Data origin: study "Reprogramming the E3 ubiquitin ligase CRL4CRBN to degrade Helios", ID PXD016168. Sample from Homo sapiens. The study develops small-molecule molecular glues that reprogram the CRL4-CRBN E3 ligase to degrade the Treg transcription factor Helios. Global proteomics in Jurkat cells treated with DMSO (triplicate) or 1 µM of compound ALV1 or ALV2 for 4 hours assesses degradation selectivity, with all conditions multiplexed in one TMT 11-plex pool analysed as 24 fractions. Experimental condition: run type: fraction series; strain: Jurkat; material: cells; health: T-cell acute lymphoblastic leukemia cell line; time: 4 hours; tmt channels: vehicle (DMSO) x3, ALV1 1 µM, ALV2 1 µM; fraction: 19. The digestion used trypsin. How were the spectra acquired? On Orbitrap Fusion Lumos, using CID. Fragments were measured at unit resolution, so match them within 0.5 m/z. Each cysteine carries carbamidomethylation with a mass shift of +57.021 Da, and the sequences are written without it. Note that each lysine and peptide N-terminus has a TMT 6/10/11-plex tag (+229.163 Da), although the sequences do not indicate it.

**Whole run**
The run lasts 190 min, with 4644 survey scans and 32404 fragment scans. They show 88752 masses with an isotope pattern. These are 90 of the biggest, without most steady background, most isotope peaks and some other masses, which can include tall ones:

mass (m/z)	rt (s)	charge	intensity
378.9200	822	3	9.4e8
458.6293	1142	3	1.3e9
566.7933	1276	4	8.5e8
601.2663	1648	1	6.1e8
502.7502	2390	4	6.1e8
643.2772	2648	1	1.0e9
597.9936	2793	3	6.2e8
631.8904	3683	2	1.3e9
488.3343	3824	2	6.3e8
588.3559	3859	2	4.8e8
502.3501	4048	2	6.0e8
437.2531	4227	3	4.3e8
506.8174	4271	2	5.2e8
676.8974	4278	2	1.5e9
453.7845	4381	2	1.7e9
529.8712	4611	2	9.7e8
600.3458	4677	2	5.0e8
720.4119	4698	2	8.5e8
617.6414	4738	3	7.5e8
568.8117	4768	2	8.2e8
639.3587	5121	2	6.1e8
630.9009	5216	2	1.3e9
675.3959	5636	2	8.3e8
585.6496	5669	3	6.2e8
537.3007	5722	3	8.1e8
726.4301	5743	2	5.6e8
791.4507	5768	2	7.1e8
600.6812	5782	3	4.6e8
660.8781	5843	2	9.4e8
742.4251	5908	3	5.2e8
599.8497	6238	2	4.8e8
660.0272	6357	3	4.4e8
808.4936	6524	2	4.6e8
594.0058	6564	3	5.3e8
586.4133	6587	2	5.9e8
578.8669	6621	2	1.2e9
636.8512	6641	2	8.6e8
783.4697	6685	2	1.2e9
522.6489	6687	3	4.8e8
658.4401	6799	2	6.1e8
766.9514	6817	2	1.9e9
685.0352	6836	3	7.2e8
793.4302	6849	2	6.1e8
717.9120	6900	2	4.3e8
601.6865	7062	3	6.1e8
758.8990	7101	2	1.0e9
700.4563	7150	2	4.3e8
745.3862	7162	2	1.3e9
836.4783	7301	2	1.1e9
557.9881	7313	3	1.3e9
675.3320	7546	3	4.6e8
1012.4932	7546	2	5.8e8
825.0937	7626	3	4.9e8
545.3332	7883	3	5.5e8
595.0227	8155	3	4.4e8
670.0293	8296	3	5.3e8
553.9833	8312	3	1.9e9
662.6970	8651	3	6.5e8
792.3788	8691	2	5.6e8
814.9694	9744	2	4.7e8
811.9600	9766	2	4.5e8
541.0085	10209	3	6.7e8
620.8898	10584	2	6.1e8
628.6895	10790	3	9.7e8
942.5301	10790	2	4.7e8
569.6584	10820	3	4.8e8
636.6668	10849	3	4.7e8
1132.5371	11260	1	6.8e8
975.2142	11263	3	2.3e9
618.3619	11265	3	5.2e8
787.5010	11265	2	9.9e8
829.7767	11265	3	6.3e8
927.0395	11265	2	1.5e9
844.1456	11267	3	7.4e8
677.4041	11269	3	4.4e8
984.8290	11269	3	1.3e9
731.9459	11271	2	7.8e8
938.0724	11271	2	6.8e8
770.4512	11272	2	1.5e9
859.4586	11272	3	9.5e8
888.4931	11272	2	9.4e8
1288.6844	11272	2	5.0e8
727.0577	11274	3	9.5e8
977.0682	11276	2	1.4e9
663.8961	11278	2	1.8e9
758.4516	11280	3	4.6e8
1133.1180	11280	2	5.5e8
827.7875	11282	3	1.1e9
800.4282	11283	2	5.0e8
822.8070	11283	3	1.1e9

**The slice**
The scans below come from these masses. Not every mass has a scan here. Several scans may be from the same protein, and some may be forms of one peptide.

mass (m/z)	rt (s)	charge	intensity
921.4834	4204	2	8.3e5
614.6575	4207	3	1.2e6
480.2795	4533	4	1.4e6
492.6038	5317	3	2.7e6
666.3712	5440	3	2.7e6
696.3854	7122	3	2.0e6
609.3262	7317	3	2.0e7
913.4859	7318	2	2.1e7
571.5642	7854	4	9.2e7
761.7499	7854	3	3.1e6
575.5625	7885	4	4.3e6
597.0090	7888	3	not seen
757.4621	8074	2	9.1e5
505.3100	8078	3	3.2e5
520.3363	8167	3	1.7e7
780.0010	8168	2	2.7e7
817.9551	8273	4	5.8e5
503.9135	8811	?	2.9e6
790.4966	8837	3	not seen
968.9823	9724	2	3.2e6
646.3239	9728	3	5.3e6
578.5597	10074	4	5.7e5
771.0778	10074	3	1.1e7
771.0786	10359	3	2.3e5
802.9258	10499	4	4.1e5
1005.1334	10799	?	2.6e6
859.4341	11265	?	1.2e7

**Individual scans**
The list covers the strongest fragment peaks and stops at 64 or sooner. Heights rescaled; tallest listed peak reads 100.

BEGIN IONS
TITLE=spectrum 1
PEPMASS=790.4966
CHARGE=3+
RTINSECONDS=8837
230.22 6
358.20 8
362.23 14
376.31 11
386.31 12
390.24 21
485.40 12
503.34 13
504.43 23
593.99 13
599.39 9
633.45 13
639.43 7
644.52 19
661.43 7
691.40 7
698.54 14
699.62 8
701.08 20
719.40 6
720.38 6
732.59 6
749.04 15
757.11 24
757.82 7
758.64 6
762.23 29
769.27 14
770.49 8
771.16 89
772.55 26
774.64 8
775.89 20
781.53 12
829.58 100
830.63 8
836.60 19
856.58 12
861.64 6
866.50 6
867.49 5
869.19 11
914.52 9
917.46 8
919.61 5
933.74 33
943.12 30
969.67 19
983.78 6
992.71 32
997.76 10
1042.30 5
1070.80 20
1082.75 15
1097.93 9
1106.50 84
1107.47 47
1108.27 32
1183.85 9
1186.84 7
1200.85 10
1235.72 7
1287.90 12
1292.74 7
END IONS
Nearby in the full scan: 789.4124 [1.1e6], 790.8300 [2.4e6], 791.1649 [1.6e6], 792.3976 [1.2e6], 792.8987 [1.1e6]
Likeliest peptide: GVVGGVTGIITKPVEGAK (confident)
Protein: Intermembrane lipid transfer protein VPS13C (VPS13C, Q709C8)
Explained peaks: 829.58 is y6; 771.16 is b12^2; 933.74 is b15^2; 992.71 is y16^2; 943.12 is y15^2; 762.23 is b12-H2O^2; 504.43 is y3; 701.08 is y9^2; 644.52 is y8^2; 969.67 is b9; 836.60 is y12^2; 1082.75 is b10; 698.54 is b6; 633.45 is y4; 593.99 is y7^2; 781.53 is b7-H2O; 1287.90 is y8; 856.58 is b8; 485.40 is b3; 386.31 is b2; 869.19 is b14^2; 376.31 is y1; 997.76 is b17^2; 914.52 is y14^2; 599.39 is b5; 1183.85 is b11; 699.62 is b6 iso1; 830.63 is y6 iso1; 1186.84 is y7; 757.82 is y10^2; 732.59 is y5; 983.78 is y16-H2O^2; 1042.30 is y17^2

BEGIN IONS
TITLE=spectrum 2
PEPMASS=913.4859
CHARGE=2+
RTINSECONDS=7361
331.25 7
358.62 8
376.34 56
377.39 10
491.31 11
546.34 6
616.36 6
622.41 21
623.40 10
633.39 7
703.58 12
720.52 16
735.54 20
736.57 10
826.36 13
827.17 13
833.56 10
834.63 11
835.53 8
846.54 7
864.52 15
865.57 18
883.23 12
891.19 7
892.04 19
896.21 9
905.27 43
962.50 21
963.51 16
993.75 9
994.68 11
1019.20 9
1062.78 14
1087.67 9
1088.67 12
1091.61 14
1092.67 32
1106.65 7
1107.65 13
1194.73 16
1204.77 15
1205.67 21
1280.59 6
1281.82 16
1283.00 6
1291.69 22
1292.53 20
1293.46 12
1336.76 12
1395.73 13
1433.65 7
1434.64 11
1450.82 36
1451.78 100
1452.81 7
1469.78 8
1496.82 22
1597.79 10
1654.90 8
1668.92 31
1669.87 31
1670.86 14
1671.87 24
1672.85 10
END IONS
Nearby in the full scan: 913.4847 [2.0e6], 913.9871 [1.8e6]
Likeliest peptide: TTNSSLEEIMDK (confident)
Protein: Intermembrane lipid transfer protein VPS13C (VPS13C, Q709C8)
Explained peaks: 376.34 is y1; 1450.82 is b11; 962.50 is b7; 622.41 is y3; 735.54 is y4; 720.52 is b5; 963.51 is b7 iso1; 1204.77 is b9; 864.52 is y5; 1091.61 is b8; 1088.67 is y7-H2O; 491.31 is y2; 833.56 is b6; 623.40 is y3 iso1; 377.39 is y1 iso1; 736.57 is y4 iso1; 633.39 is b4; 331.25 is b1; 1106.65 is y7; 846.54 is y5-H2O; 1433.65 is b11-NH3; 546.34 is b3; 1280.59 is y9; 616.36 is b4-NH3

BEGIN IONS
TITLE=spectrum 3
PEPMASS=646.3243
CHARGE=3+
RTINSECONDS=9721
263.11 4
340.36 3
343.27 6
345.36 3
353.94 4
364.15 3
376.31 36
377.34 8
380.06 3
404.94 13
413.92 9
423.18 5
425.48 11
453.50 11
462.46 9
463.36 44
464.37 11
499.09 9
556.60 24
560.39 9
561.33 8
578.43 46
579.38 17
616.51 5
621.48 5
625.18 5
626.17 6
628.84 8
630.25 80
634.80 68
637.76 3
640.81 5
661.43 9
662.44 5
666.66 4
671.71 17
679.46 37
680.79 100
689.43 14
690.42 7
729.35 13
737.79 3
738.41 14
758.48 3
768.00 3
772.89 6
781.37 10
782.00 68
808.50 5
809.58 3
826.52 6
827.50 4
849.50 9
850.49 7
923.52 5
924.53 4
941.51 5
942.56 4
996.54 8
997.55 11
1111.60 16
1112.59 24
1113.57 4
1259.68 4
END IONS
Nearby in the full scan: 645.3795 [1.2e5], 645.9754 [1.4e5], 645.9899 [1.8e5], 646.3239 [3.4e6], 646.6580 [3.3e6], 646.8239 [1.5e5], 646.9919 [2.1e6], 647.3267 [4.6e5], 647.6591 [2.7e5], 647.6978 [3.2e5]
Likeliest peptide: ISMQCFDFTDSK (confident)
Protein: Intermembrane lipid transfer protein VPS13C (VPS13C, Q709C8)
Explained peaks: 680.79 is b9^2; 630.25 is b8^2; 578.43 is y3; 463.36 is y2; 679.46 is y4; 376.31 is y1; 556.60 is b7^2; 579.38 is y3 iso1; 1111.60 is b7; 689.43 is b4; 464.37 is y2 iso1; 425.48 is b5^2; 781.37 is b11^2; 849.50 is b5; 462.46 is y6-H2O^2; 413.92 is y5^2; 560.39 is y3-H2O; 499.09 is b6^2; 661.43 is y4-H2O or a4; 377.34 is y1 iso1; 996.54 is b6; 690.42 is b4 iso1; 826.52 is y5; 343.27 is b1; 923.52 is y6-H2O; 808.50 is y5-H2O; 941.51 is y6; 340.36 is y4^2

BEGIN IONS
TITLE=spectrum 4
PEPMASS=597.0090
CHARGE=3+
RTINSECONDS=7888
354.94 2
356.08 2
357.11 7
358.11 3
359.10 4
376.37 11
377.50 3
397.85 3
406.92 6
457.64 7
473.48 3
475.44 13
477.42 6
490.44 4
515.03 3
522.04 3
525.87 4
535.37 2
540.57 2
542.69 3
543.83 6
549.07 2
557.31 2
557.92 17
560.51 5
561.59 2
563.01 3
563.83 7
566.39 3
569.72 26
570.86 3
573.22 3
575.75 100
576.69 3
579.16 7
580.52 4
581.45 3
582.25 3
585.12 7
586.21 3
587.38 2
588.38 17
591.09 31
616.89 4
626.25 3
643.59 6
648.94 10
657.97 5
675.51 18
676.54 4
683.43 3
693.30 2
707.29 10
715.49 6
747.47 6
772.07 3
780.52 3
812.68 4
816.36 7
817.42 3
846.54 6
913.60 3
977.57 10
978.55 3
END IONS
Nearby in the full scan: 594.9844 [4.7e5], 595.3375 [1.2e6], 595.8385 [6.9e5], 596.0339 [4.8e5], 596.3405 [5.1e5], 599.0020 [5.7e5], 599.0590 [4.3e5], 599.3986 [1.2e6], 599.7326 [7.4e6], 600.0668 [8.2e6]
Likeliest peptide: M[Oxidation]IQEVMHSLVK (confident)
Protein: Exocyst complex component 2 (EXOC2, Q96KP1)
Explained peaks: 591.09 is p-H2O^3; 675.51 is y4; 557.92 is b7^2; 588.38 is y3; 475.44 is y2; 376.37 is y1; 977.57 is b6; 648.94 is b9-H2O^2; 707.29 is y10^2 or b10^2; 747.47 is b4; 846.54 is b5; 676.54 is y4 iso1; 812.68 is y5; 490.44 is b2; 978.55 is b6 iso1; 377.50 is y1 iso1

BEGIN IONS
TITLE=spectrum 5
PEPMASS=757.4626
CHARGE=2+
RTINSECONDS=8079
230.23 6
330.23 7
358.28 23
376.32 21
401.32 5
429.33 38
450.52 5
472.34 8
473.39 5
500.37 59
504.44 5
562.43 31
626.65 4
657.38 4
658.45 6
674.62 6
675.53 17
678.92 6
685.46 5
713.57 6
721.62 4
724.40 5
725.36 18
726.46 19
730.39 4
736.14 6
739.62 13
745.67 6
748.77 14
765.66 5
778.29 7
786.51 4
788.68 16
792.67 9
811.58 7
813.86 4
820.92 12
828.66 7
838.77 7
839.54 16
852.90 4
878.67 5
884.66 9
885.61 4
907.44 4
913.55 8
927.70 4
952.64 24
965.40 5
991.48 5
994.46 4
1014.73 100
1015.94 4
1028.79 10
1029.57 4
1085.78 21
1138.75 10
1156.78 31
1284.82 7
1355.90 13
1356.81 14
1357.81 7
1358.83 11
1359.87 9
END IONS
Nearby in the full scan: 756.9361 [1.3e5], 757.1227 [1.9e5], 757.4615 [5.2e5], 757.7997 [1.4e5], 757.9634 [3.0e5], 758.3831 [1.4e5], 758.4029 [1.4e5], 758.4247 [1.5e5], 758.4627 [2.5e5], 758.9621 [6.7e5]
Likeliest peptide: QAAPEIIWK (confident)
Protein: TATA box-binding protein-associated factor RNA polymerase I subunit A (TAF1A, Q15573)
Explained peaks: 1014.73 is y6; 500.37 is b3; 429.33 is b2; 1156.78 is y8; 562.43 is y2; 952.64 is b7; 358.28 is b1; 1085.78 is y7; 376.32 is y1; 726.46 is b5; 675.53 is y3; 788.68 is y4; 839.54 is b6; 748.77 is p-H2O^2; 1138.75 is b8; 472.34 is a3; 811.58 is a6; 330.23 is a1; 658.45 is y3-NH3; 401.32 is a2

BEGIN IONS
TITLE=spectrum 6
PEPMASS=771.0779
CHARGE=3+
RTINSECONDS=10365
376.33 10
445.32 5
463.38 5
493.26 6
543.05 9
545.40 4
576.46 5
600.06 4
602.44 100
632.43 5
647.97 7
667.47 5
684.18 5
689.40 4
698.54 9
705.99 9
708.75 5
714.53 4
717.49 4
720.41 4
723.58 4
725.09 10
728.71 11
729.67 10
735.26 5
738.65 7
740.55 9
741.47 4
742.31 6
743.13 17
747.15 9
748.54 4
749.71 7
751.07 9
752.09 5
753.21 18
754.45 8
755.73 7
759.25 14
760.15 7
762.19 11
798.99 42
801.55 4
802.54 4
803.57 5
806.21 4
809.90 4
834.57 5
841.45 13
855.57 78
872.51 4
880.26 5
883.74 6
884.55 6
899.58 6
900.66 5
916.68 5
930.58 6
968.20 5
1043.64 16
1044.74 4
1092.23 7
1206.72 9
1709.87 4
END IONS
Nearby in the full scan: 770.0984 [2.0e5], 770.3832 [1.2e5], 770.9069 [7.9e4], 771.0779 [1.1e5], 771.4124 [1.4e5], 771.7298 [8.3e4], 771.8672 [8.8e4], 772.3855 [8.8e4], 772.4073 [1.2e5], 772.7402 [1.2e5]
Likeliest peptide: TDIELEIYGM[Oxidation]EGIPEK (fairly confident)
Protein: BUB3-interacting and GLEBS motif-containing protein ZNF207 (ZNF207, O43670)
Explained peaks: 602.44 is y3; 855.57 is b13^2; 798.99 is b12^2; 1043.64 is b7; 376.33 is y1; 705.99 is b10^2; 1206.72 is b8; 698.54 is y4-NH3; 747.15 is y11-H2O^2; 884.55 is y6-NH3; 930.58 is b6; 803.57 is y12-H2O^2; 632.43 is b9^2; 1709.87 is b13; 1044.74 is b7 iso1; 801.55 is b5

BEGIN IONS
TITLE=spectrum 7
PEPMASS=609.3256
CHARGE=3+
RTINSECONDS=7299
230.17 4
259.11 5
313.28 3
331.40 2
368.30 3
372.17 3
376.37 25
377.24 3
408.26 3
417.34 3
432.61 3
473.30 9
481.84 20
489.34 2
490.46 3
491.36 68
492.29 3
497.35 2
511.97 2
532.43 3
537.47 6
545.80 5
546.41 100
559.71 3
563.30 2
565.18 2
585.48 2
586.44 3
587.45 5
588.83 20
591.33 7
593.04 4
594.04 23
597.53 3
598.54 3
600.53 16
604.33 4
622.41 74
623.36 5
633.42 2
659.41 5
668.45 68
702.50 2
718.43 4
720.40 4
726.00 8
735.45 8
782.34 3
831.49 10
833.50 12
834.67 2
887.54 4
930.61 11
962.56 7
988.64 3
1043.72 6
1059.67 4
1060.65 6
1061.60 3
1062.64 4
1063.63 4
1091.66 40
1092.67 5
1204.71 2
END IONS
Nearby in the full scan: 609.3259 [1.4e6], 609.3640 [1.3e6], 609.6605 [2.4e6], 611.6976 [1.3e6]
The same neutral mass as scan 2, in a different charge state. Recurring here: scan 2's b6, b7, b8, b9, y1, y2, y3 and y4.
Likeliest peptide: TTNSSLEEIMDK (confident)
Protein: Intermembrane lipid transfer protein VPS13C (VPS13C, Q709C8)
Explained peaks: 546.41 is b3 or b8^2; 622.41 is y3; 491.36 is y2; 668.45 is b10^2; 1091.66 is b8; 376.37 is y1; 594.04 is b9-H2O^2; 481.84 is b7^2; 833.50 is b6; 726.00 is b11^2; 735.45 is y4; 962.56 is b7; 623.36 is y3 iso1; 1092.67 is b8 iso1; 718.43 is y4-NH3; 720.40 is b5; 417.34 is b6^2; 492.29 is y2 iso1; 368.30 is y4^2; 597.53 is y8^2; 377.24 is y1 iso1; 633.42 is b4; 1204.71 is b9; 834.67 is b6 iso1; 497.35 is y6^2; 331.40 is b1; 702.50 is b5-H2O

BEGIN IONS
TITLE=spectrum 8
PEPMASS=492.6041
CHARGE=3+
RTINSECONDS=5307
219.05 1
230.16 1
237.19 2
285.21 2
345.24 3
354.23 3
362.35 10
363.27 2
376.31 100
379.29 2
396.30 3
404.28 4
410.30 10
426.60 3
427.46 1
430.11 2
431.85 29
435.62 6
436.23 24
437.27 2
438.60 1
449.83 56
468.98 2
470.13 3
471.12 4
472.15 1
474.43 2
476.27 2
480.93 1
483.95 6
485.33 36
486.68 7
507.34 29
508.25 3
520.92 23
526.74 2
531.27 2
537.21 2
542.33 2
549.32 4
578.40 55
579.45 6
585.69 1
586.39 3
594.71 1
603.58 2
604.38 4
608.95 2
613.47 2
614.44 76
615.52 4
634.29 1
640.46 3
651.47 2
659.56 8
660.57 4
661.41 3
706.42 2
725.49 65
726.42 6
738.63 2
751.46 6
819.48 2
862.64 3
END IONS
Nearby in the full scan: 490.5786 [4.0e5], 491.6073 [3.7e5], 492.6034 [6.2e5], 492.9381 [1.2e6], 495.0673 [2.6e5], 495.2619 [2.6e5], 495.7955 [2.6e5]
Likeliest peptide: SSPLHFAAGFGR (confident)
Protein: Poly [ADP-ribose] polymerase tankyrase-1 (TNKS, O95271)
Explained peaks: 376.31 is a2; 614.44 is b4; 725.49 is y7; 449.83 is b6^2; 578.40 is y6; 485.33 is b7^2; 507.34 is y5; 431.85 is y8^2; 436.23 is y4; 520.92 is b8^2; 362.35 is y3-NH3; 726.42 is y7 iso1; 579.45 is y6 iso1; 751.46 is b5; 549.32 is b9^2; 404.28 is b2; 615.52 is b4 iso1; 508.25 is y5 iso1; 862.64 is y8; 651.47 is b11^2; 437.27 is y4 iso1; 363.27 is y3-NH3 iso1

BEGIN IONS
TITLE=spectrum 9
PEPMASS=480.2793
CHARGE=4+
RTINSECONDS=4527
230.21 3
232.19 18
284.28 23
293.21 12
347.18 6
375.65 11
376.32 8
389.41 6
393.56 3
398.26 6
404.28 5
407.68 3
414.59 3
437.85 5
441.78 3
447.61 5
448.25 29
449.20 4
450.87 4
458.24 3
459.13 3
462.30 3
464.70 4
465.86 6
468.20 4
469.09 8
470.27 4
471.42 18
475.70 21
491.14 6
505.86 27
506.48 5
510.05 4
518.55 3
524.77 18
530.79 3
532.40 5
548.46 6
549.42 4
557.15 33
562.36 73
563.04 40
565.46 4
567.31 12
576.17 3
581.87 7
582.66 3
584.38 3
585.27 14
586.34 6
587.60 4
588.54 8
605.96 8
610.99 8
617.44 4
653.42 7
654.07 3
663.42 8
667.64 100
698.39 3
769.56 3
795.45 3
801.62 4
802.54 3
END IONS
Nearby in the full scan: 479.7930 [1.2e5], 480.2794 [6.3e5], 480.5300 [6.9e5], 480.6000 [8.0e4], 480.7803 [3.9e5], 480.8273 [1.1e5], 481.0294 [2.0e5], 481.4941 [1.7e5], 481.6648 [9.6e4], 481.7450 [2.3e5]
Likeliest peptide: YKPYLPLHTN[Deamidated]GR (confident)
Protein: Intermembrane lipid transfer protein VPS13C (VPS13C, Q709C8)
Explained peaks: 667.64 is b7^2; 562.36 is b5^2; 448.25 is y4; 505.86 is b4^2; 232.19 is y2; 524.77 is b9^3; 585.27 is y5; 293.21 is y5^2; 567.31 is y5-H2O; 375.65 is b2^2; 610.99 is b6^2; 586.34 is y5 iso1; 347.18 is y3; 449.20 is y4 iso1; 795.45 is y7; 698.39 is y6

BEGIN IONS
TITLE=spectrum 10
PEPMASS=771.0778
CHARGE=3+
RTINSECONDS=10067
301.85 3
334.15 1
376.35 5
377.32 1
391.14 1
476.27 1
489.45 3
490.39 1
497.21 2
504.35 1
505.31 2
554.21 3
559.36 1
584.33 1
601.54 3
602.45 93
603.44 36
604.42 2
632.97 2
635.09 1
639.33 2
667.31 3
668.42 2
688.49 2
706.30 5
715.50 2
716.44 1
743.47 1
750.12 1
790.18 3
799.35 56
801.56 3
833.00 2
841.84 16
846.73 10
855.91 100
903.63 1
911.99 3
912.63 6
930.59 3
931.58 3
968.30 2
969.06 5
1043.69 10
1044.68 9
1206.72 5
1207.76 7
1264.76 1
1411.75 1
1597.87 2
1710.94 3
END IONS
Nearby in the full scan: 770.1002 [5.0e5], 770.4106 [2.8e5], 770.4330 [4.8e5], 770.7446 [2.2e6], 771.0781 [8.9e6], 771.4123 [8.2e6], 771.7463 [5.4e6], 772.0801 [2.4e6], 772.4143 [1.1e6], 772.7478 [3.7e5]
The same precursor as scan 6, but 5 min earlier. Shared peaks include that scan's b5, b6, b7, b8, b12^2, b13^2, y1 and y3.
Likeliest peptide: TDIELEIYGM[Oxidation]EGIPEK (confident)
Protein: BUB3-interacting and GLEBS motif-containing protein ZNF207 (ZNF207, O43670)
Explained peaks: 855.91 is b13^2; 602.45 is y3; 799.35 is b12^2; 603.44 is y3 iso1; 1043.69 is b7; 846.73 is b13-H2O^2; 912.63 is b6-H2O; 1206.72 is b8; 376.35 is y1; 930.59 is b6; 801.56 is b5; 790.18 is b12-H2O^2; 301.85 is y3^2; 931.58 is b6 iso1; 715.50 is y4; 688.49 is b4; 377.32 is y1 iso1; 559.36 is b3; 716.44 is y4 iso1

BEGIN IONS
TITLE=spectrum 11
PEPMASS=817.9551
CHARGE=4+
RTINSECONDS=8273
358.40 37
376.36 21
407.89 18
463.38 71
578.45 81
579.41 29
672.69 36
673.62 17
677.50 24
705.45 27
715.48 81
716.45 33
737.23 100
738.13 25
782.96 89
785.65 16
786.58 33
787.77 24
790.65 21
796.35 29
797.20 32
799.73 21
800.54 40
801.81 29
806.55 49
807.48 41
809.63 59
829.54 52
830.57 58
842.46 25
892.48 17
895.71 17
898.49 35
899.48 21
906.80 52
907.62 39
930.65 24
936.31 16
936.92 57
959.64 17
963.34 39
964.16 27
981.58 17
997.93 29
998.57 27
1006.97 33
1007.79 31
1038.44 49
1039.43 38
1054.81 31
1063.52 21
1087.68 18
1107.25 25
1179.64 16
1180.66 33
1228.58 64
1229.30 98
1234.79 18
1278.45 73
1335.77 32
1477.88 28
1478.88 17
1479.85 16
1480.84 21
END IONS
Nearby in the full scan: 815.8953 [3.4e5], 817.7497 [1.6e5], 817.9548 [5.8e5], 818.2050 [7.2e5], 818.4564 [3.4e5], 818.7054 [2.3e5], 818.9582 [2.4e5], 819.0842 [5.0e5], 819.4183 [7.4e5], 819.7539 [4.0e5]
Likeliest peptide: VQETGEIKEPLEISISQDVHDSK (confident)
Protein: Intermembrane lipid transfer protein VPS13C (VPS13C, Q709C8)
Explained peaks: 737.23 is b9^2; 715.48 is y4; 578.45 is y3; 463.38 is y2; 1228.58 is b18^2; 906.80 is b12^2; 963.34 is b13^2; 358.40 is y1-H2O or y4^2; 672.69 is b8^2; 716.45 is y4 iso1; 1006.97 is b14^2; 579.41 is y3 iso1; 799.73 is y17^3; 376.36 is y1; 1063.52 is b15^2; 407.89 is y5^2; 785.65 is b10^2 or y12-NH3^2; 936.31 is b21^3

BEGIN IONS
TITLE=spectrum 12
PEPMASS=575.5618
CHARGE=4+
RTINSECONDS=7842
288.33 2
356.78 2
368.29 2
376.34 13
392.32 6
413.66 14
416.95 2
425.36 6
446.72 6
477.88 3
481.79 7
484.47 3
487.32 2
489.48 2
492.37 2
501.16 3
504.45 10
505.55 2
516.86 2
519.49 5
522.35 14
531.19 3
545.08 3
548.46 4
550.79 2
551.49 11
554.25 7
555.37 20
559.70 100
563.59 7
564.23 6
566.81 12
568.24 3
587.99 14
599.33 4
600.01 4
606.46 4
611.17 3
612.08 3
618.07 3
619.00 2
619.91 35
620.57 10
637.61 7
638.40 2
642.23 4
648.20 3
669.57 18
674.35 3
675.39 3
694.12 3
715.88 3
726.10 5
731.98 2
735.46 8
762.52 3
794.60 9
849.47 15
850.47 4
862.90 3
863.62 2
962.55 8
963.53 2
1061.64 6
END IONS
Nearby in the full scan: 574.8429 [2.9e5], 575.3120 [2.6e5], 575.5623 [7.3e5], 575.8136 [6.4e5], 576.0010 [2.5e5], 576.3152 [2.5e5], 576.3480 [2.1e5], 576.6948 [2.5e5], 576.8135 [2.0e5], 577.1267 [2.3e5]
Likeliest peptide: VYNENLVHM[Oxidation]IEHAQK (confident)
Protein: Pre-mRNA-splicing factor SPF27 (BCAS2, O75934)
Explained peaks: 559.70 is y12-H2O^3 or y12-NH3^3; 619.91 is y8^2; 669.57 is y9^2; 849.47 is b5; 413.66 is y8^3; 522.35 is b7-H2O^2 or y11^3; 376.34 is y1; 551.49 is y7^2; 504.45 is y2; 794.60 is b11^2; 962.55 is b6 or b14^2; 735.46 is b4; 1061.64 is b7; 726.10 is y10^2; 606.46 is b3; 850.47 is b5 iso1; 487.32 is y2-NH3; 492.37 is b2; 505.55 is y2 iso1

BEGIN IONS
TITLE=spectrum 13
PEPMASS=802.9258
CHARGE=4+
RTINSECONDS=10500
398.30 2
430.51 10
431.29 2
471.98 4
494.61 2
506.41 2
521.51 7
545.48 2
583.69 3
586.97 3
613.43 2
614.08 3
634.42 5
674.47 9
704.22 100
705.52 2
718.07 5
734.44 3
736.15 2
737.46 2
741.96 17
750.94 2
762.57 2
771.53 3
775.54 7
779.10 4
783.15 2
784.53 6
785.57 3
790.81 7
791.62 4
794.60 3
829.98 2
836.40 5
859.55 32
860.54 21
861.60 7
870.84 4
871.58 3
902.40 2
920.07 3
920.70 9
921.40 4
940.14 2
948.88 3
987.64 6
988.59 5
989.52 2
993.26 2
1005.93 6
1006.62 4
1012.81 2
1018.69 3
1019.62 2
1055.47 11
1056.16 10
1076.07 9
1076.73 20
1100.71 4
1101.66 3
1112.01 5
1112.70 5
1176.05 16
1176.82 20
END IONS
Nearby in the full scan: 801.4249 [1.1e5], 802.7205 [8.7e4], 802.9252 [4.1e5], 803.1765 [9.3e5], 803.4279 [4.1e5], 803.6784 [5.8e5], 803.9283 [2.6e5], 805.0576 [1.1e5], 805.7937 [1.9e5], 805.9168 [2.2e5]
Likeliest peptide: DVNLRPEQLGDICVGNVLQPGAGAIM[Oxidation]AR (fairly confident)
Protein: 3-ketoacyl-CoA thiolase, peroxisomal (ACAA1, P09110)
Explained peaks: 859.55 is y9; 860.54 is y9 iso1; 1176.05 is b19^2; 1055.47 is b17^2; 430.51 is y9^2; 987.64 is y10; 634.42 is y6; 1100.71 is y11; 920.07 is b14^2; 705.52 is y7; 762.57 is y8

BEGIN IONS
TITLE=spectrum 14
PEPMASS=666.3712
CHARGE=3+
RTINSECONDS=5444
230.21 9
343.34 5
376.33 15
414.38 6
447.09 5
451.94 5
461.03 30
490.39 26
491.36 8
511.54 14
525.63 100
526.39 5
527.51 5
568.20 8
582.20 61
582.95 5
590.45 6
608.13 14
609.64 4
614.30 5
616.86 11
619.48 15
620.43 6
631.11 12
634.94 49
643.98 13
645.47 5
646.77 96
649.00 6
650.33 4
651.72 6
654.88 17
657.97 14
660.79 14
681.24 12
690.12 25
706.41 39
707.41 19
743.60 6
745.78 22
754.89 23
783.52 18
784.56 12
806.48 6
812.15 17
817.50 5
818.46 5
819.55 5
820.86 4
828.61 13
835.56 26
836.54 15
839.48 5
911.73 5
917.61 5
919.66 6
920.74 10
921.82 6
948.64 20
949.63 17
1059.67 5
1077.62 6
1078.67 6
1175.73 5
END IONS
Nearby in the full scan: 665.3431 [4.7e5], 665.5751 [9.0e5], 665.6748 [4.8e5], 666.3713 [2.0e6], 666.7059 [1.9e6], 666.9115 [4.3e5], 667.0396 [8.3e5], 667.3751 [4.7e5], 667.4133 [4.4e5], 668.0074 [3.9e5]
Likeliest peptide: LPLTEHELESENK (confident)
Protein: Kelch-like protein 6 (KLHL6, Q8WZ60)
Explained peaks: 525.63 is b7^2; 646.77 is b9^2; 582.20 is b8^2; 706.41 is y4; 461.03 is b6^2; 490.39 is y2; 835.56 is y5; 690.12 is b10^2; 754.89 is b11^2; 948.64 is y6; 707.41 is y4 iso1; 783.52 is b5; 376.33 is y1; 619.48 is y3; 836.54 is y5 iso1; 660.79 is p-H2O^3; 608.13 is y8^2; 784.56 is b5 iso1; 681.24 is b10-H2O^2; 920.74 is b6; 491.36 is y2 iso1; 620.43 is y3 iso1; 1077.62 is y7; 921.82 is b6 iso1; 343.34 is b1; 451.94 is b6-H2O^2; 1059.67 is y7-H2O; 818.46 is y5-NH3; 817.50 is y5-H2O

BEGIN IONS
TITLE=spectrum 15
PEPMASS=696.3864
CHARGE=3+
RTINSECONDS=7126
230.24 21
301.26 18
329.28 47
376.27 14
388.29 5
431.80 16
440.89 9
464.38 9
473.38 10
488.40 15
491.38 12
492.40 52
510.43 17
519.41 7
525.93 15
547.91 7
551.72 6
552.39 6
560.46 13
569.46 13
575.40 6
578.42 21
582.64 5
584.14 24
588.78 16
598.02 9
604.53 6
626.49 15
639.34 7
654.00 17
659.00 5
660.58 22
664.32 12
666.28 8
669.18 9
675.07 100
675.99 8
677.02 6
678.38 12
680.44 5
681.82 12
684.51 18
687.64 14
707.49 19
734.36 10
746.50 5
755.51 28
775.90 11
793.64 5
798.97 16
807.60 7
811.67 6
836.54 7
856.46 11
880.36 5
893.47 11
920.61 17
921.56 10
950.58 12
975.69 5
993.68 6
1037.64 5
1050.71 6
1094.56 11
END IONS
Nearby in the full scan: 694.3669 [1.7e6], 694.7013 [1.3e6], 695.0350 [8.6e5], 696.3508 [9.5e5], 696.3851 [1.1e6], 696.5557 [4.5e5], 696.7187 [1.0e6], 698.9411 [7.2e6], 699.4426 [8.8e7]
Likeliest peptide: LHLSLSLGSGGEESDK (confident)
Protein: Intermembrane lipid transfer protein VPS13C (VPS13C, Q709C8)
Explained peaks: 755.51 is b13^2; 578.42 is y3; 707.49 is y4; 510.43 is y8-H2O^2; 798.97 is b14^2; 626.49 is b11^2; 525.93 is b8^2; 376.27 is y1; 569.46 is b9^2; 560.46 is y3-H2O or b9-H2O^2; 950.58 is y7; 491.38 is y2; 893.47 is y6; 856.46 is b15^2; 1094.56 is y9; 473.38 is y2-H2O; 598.02 is b10^2; 440.89 is b6^2; 519.41 is y8^2; 836.54 is y5; 547.91 is y9^2; 993.68 is b7; 575.40 is b3-H2O; 1050.71 is b8; 604.53 is y10^2; 793.64 is b5; 746.50 is b13-H2O^2; 680.44 is b4; 1037.64 is y8; 975.69 is b7-H2O; 582.64 is y15^3

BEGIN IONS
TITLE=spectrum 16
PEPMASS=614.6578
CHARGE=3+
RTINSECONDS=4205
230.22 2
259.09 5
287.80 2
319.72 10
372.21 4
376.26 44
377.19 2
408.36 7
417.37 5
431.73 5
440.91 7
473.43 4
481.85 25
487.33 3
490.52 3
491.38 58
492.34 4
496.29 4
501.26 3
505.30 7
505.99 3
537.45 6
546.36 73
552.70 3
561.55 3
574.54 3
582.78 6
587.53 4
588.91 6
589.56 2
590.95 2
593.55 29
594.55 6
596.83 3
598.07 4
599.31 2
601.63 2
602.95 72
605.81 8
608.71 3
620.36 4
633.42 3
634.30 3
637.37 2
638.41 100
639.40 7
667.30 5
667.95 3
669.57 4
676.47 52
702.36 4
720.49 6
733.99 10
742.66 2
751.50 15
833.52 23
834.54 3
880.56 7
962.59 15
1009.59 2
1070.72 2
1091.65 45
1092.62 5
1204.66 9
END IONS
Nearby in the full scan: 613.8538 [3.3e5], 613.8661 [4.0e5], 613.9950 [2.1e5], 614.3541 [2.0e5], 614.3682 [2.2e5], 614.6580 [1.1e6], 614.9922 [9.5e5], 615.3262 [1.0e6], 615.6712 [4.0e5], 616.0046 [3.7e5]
Relative to scan 2, the neutral mass is about 15.99 Da heavier. Shared peaks include that scan's b4, b5, b6, b7, b8, b9, y1 and y2. Moved by the same mass: that scan's y3 to 638.41, y4 to 751.50, y5 to 880.56.
Likeliest peptide: TTNSSLEEIM[Oxidation]DK (confident)
Protein: Intermembrane lipid transfer protein VPS13C (VPS13C, Q709C8)
Explained peaks: 638.41 is y3; 546.36 is b3 or b8^2; 602.95 is b9^2; 491.38 is y2; 676.47 is b10^2; 1091.65 is b8; 376.26 is y1; 481.85 is b7^2; 833.52 is b6; 751.50 is y4; 962.59 is b7; 733.99 is b11^2; 319.72 is y3^2; 1204.66 is b9; 505.30 is y6^2; 639.40 is y3 iso1; 880.56 is y5; 720.49 is b5; 417.37 is b6^2; 1092.62 is b8 iso1; 620.36 is y3-H2O; 492.34 is y2 iso1; 633.42 is b4; 834.54 is b6 iso1; 1009.59 is y6; 377.19 is y1 iso1

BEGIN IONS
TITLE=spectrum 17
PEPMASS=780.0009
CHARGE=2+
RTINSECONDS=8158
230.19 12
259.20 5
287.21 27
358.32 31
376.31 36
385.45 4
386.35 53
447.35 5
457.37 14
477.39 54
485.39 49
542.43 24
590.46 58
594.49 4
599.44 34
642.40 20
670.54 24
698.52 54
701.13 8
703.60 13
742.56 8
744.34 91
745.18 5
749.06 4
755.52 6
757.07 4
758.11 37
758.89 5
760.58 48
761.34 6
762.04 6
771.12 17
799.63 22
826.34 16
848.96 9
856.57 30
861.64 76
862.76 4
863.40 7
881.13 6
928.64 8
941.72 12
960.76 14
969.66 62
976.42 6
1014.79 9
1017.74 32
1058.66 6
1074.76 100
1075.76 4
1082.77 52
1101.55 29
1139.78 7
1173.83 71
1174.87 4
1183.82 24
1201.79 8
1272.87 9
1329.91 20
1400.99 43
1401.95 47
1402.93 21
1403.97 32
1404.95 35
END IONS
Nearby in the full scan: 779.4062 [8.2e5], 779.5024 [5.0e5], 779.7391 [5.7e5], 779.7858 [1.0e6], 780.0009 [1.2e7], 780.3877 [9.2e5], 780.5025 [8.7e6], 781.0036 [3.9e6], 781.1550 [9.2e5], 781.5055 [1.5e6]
Against scan 1, the neutral mass is about 810.48 Da lighter. Recurring here: that scan's b3, b5, b6, b8, b9, b10, b11 and y1. Moved by the same mass: that scan's y8 to 477.39 (y2 here).
Likeliest peptide: GVVGGVTGIITK (confident)
Protein: Intermembrane lipid transfer protein VPS13C (VPS13C, Q709C8)
Explained peaks: 1074.76 is y9; 861.64 is y6; 1173.83 is y10; 969.66 is b9; 590.46 is y3; 698.52 is b6; 477.39 is y2; 386.35 is b2; 1082.77 is b10; 485.39 is b3; 760.58 is y5; 376.31 is y1; 599.44 is b5; 1017.74 is y8; 358.32 is a2; 856.57 is b8; 287.21 is b1; 670.54 is a6; 542.43 is b4; 1183.82 is b11; 799.63 is b7; 771.12 is p-H2O^2; 960.76 is y7; 457.37 is a3; 703.60 is y4; 941.72 is a9; 1272.87 is y11; 742.56 is y5-H2O; 259.20 is a1; 1075.76 is y9 iso1; 862.76 is y6 iso1; 1174.87 is y10 iso1

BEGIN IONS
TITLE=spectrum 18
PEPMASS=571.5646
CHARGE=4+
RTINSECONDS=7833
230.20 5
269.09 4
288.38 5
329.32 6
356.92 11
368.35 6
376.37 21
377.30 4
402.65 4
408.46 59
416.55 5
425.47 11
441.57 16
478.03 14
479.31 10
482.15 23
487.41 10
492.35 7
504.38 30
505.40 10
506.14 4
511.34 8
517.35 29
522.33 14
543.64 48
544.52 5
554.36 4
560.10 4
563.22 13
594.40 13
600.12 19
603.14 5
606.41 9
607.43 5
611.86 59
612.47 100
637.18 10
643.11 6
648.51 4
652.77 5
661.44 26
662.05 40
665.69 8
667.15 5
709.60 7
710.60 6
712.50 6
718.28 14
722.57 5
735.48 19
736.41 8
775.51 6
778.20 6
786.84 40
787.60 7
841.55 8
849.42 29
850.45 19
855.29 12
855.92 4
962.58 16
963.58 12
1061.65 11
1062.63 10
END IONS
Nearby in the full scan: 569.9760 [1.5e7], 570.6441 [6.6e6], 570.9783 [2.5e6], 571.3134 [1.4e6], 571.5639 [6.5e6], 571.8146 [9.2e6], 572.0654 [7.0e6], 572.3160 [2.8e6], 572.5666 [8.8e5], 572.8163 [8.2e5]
Against scan 12, this peptide measures about 15.99 Da lighter. The peaks in common include scan 12's b2, b3, b4, b5, b7, y1 and y2. Shifted by that mass, divided by the ion's charge: that scan's b11^2 to 786.84, y7^2 to 543.64, y8^2 to 611.86, y8^3 to 408.46, y9^2 to 661.44.
Likeliest peptide: VYNENLVHMIEHAQK (confident)
Protein: Pre-mRNA-splicing factor SPF27 (BCAS2, O75934)
Explained peaks: 408.46 is y8^3; 611.86 is y8^2; 543.64 is y7^2; 786.84 is b11^2; 504.38 is y2; 849.42 is b5; 517.35 is y11^3; 661.44 is y9^2; 376.37 is y1; 600.12 is b8^2; 735.48 is b4; 850.45 is b5 iso1; 962.58 is b6; 441.57 is y9^3; 522.33 is b7-H2O^2; 478.03 is y6^2; 963.58 is b6 iso1; 855.29 is b12^2; 1061.65 is b7; 425.47 is b5^2; 356.92 is y4^2 or y7-H2O^3; 505.40 is y2 iso1; 487.41 is y2-NH3; 479.31 is y10^3; 606.41 is b3; 736.41 is b4 iso1; 841.55 is y5; 492.35 is b2; 712.50 is y4; 329.32 is b1; 607.43 is b3 iso1; 288.38 is y3^2; 377.30 is y1 iso1

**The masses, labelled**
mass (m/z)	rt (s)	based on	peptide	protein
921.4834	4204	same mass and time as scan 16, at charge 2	TTNSSLEEIM[Oxidation]DK	VPS13C
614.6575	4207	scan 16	TTNSSLEEIM[Oxidation]DK	VPS13C
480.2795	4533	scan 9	YKPYLPLHTN[Deamidated]GR	VPS13C
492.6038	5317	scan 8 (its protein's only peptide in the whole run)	SSPLHFAAGFGR	TNKS (rests on one peptide)
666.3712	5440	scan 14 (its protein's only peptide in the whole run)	LPLTEHELESENK	KLHL6 (rests on one peptide)
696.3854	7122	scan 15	LHLSLSLGSGGEESDK	VPS13C
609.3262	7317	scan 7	TTNSSLEEIMDK	VPS13C
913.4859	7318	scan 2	TTNSSLEEIMDK	VPS13C
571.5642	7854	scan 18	VYNENLVHMIEHAQK	BCAS2
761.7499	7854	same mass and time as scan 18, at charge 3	VYNENLVHMIEHAQK	BCAS2
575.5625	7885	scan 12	VYNENLVHM[Oxidation]IEHAQK	BCAS2
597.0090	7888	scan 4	M[Oxidation]IQEVMHSLVK	EXOC2
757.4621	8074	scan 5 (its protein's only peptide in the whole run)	QAAPEIIWK	TAF1A (rests on one peptide)
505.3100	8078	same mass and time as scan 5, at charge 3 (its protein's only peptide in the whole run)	QAAPEIIWK	TAF1A (rests on one peptide)
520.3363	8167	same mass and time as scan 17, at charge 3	GVVGGVTGIITK	VPS13C
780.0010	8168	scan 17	GVVGGVTGIITK	VPS13C
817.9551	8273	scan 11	VQETGEIKEPLEISISQDVHDSK	VPS13C
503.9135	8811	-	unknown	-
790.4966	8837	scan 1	GVVGGVTGIITKPVEGAK	VPS13C
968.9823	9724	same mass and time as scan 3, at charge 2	ISMQCFDFTDSK	VPS13C
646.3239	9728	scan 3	ISMQCFDFTDSK	VPS13C
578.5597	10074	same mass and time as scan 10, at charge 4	TDIELEIYGM[Oxidation]EGIPEK	ZNF207
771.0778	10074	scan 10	TDIELEIYGM[Oxidation]EGIPEK	ZNF207
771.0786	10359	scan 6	TDIELEIYGM[Oxidation]EGIPEK	ZNF207
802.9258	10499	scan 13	DVNLRPEQLGDICVGNVLQPGAGAIM[Oxidation]AR	ACAA1
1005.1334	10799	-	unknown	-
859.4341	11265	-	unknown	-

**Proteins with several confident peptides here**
- Scans 1, 2, 3, 7, 9, 11, 15, 16 and 17: 7 peptides of Intermembrane lipid transfer protein VPS13C (VPS13C, Q709C8). These scans cover residues 360-371, 733-744, 1385-1407, 1477-1488, 3335-3350 and 3527-3544 of its 3753 residues.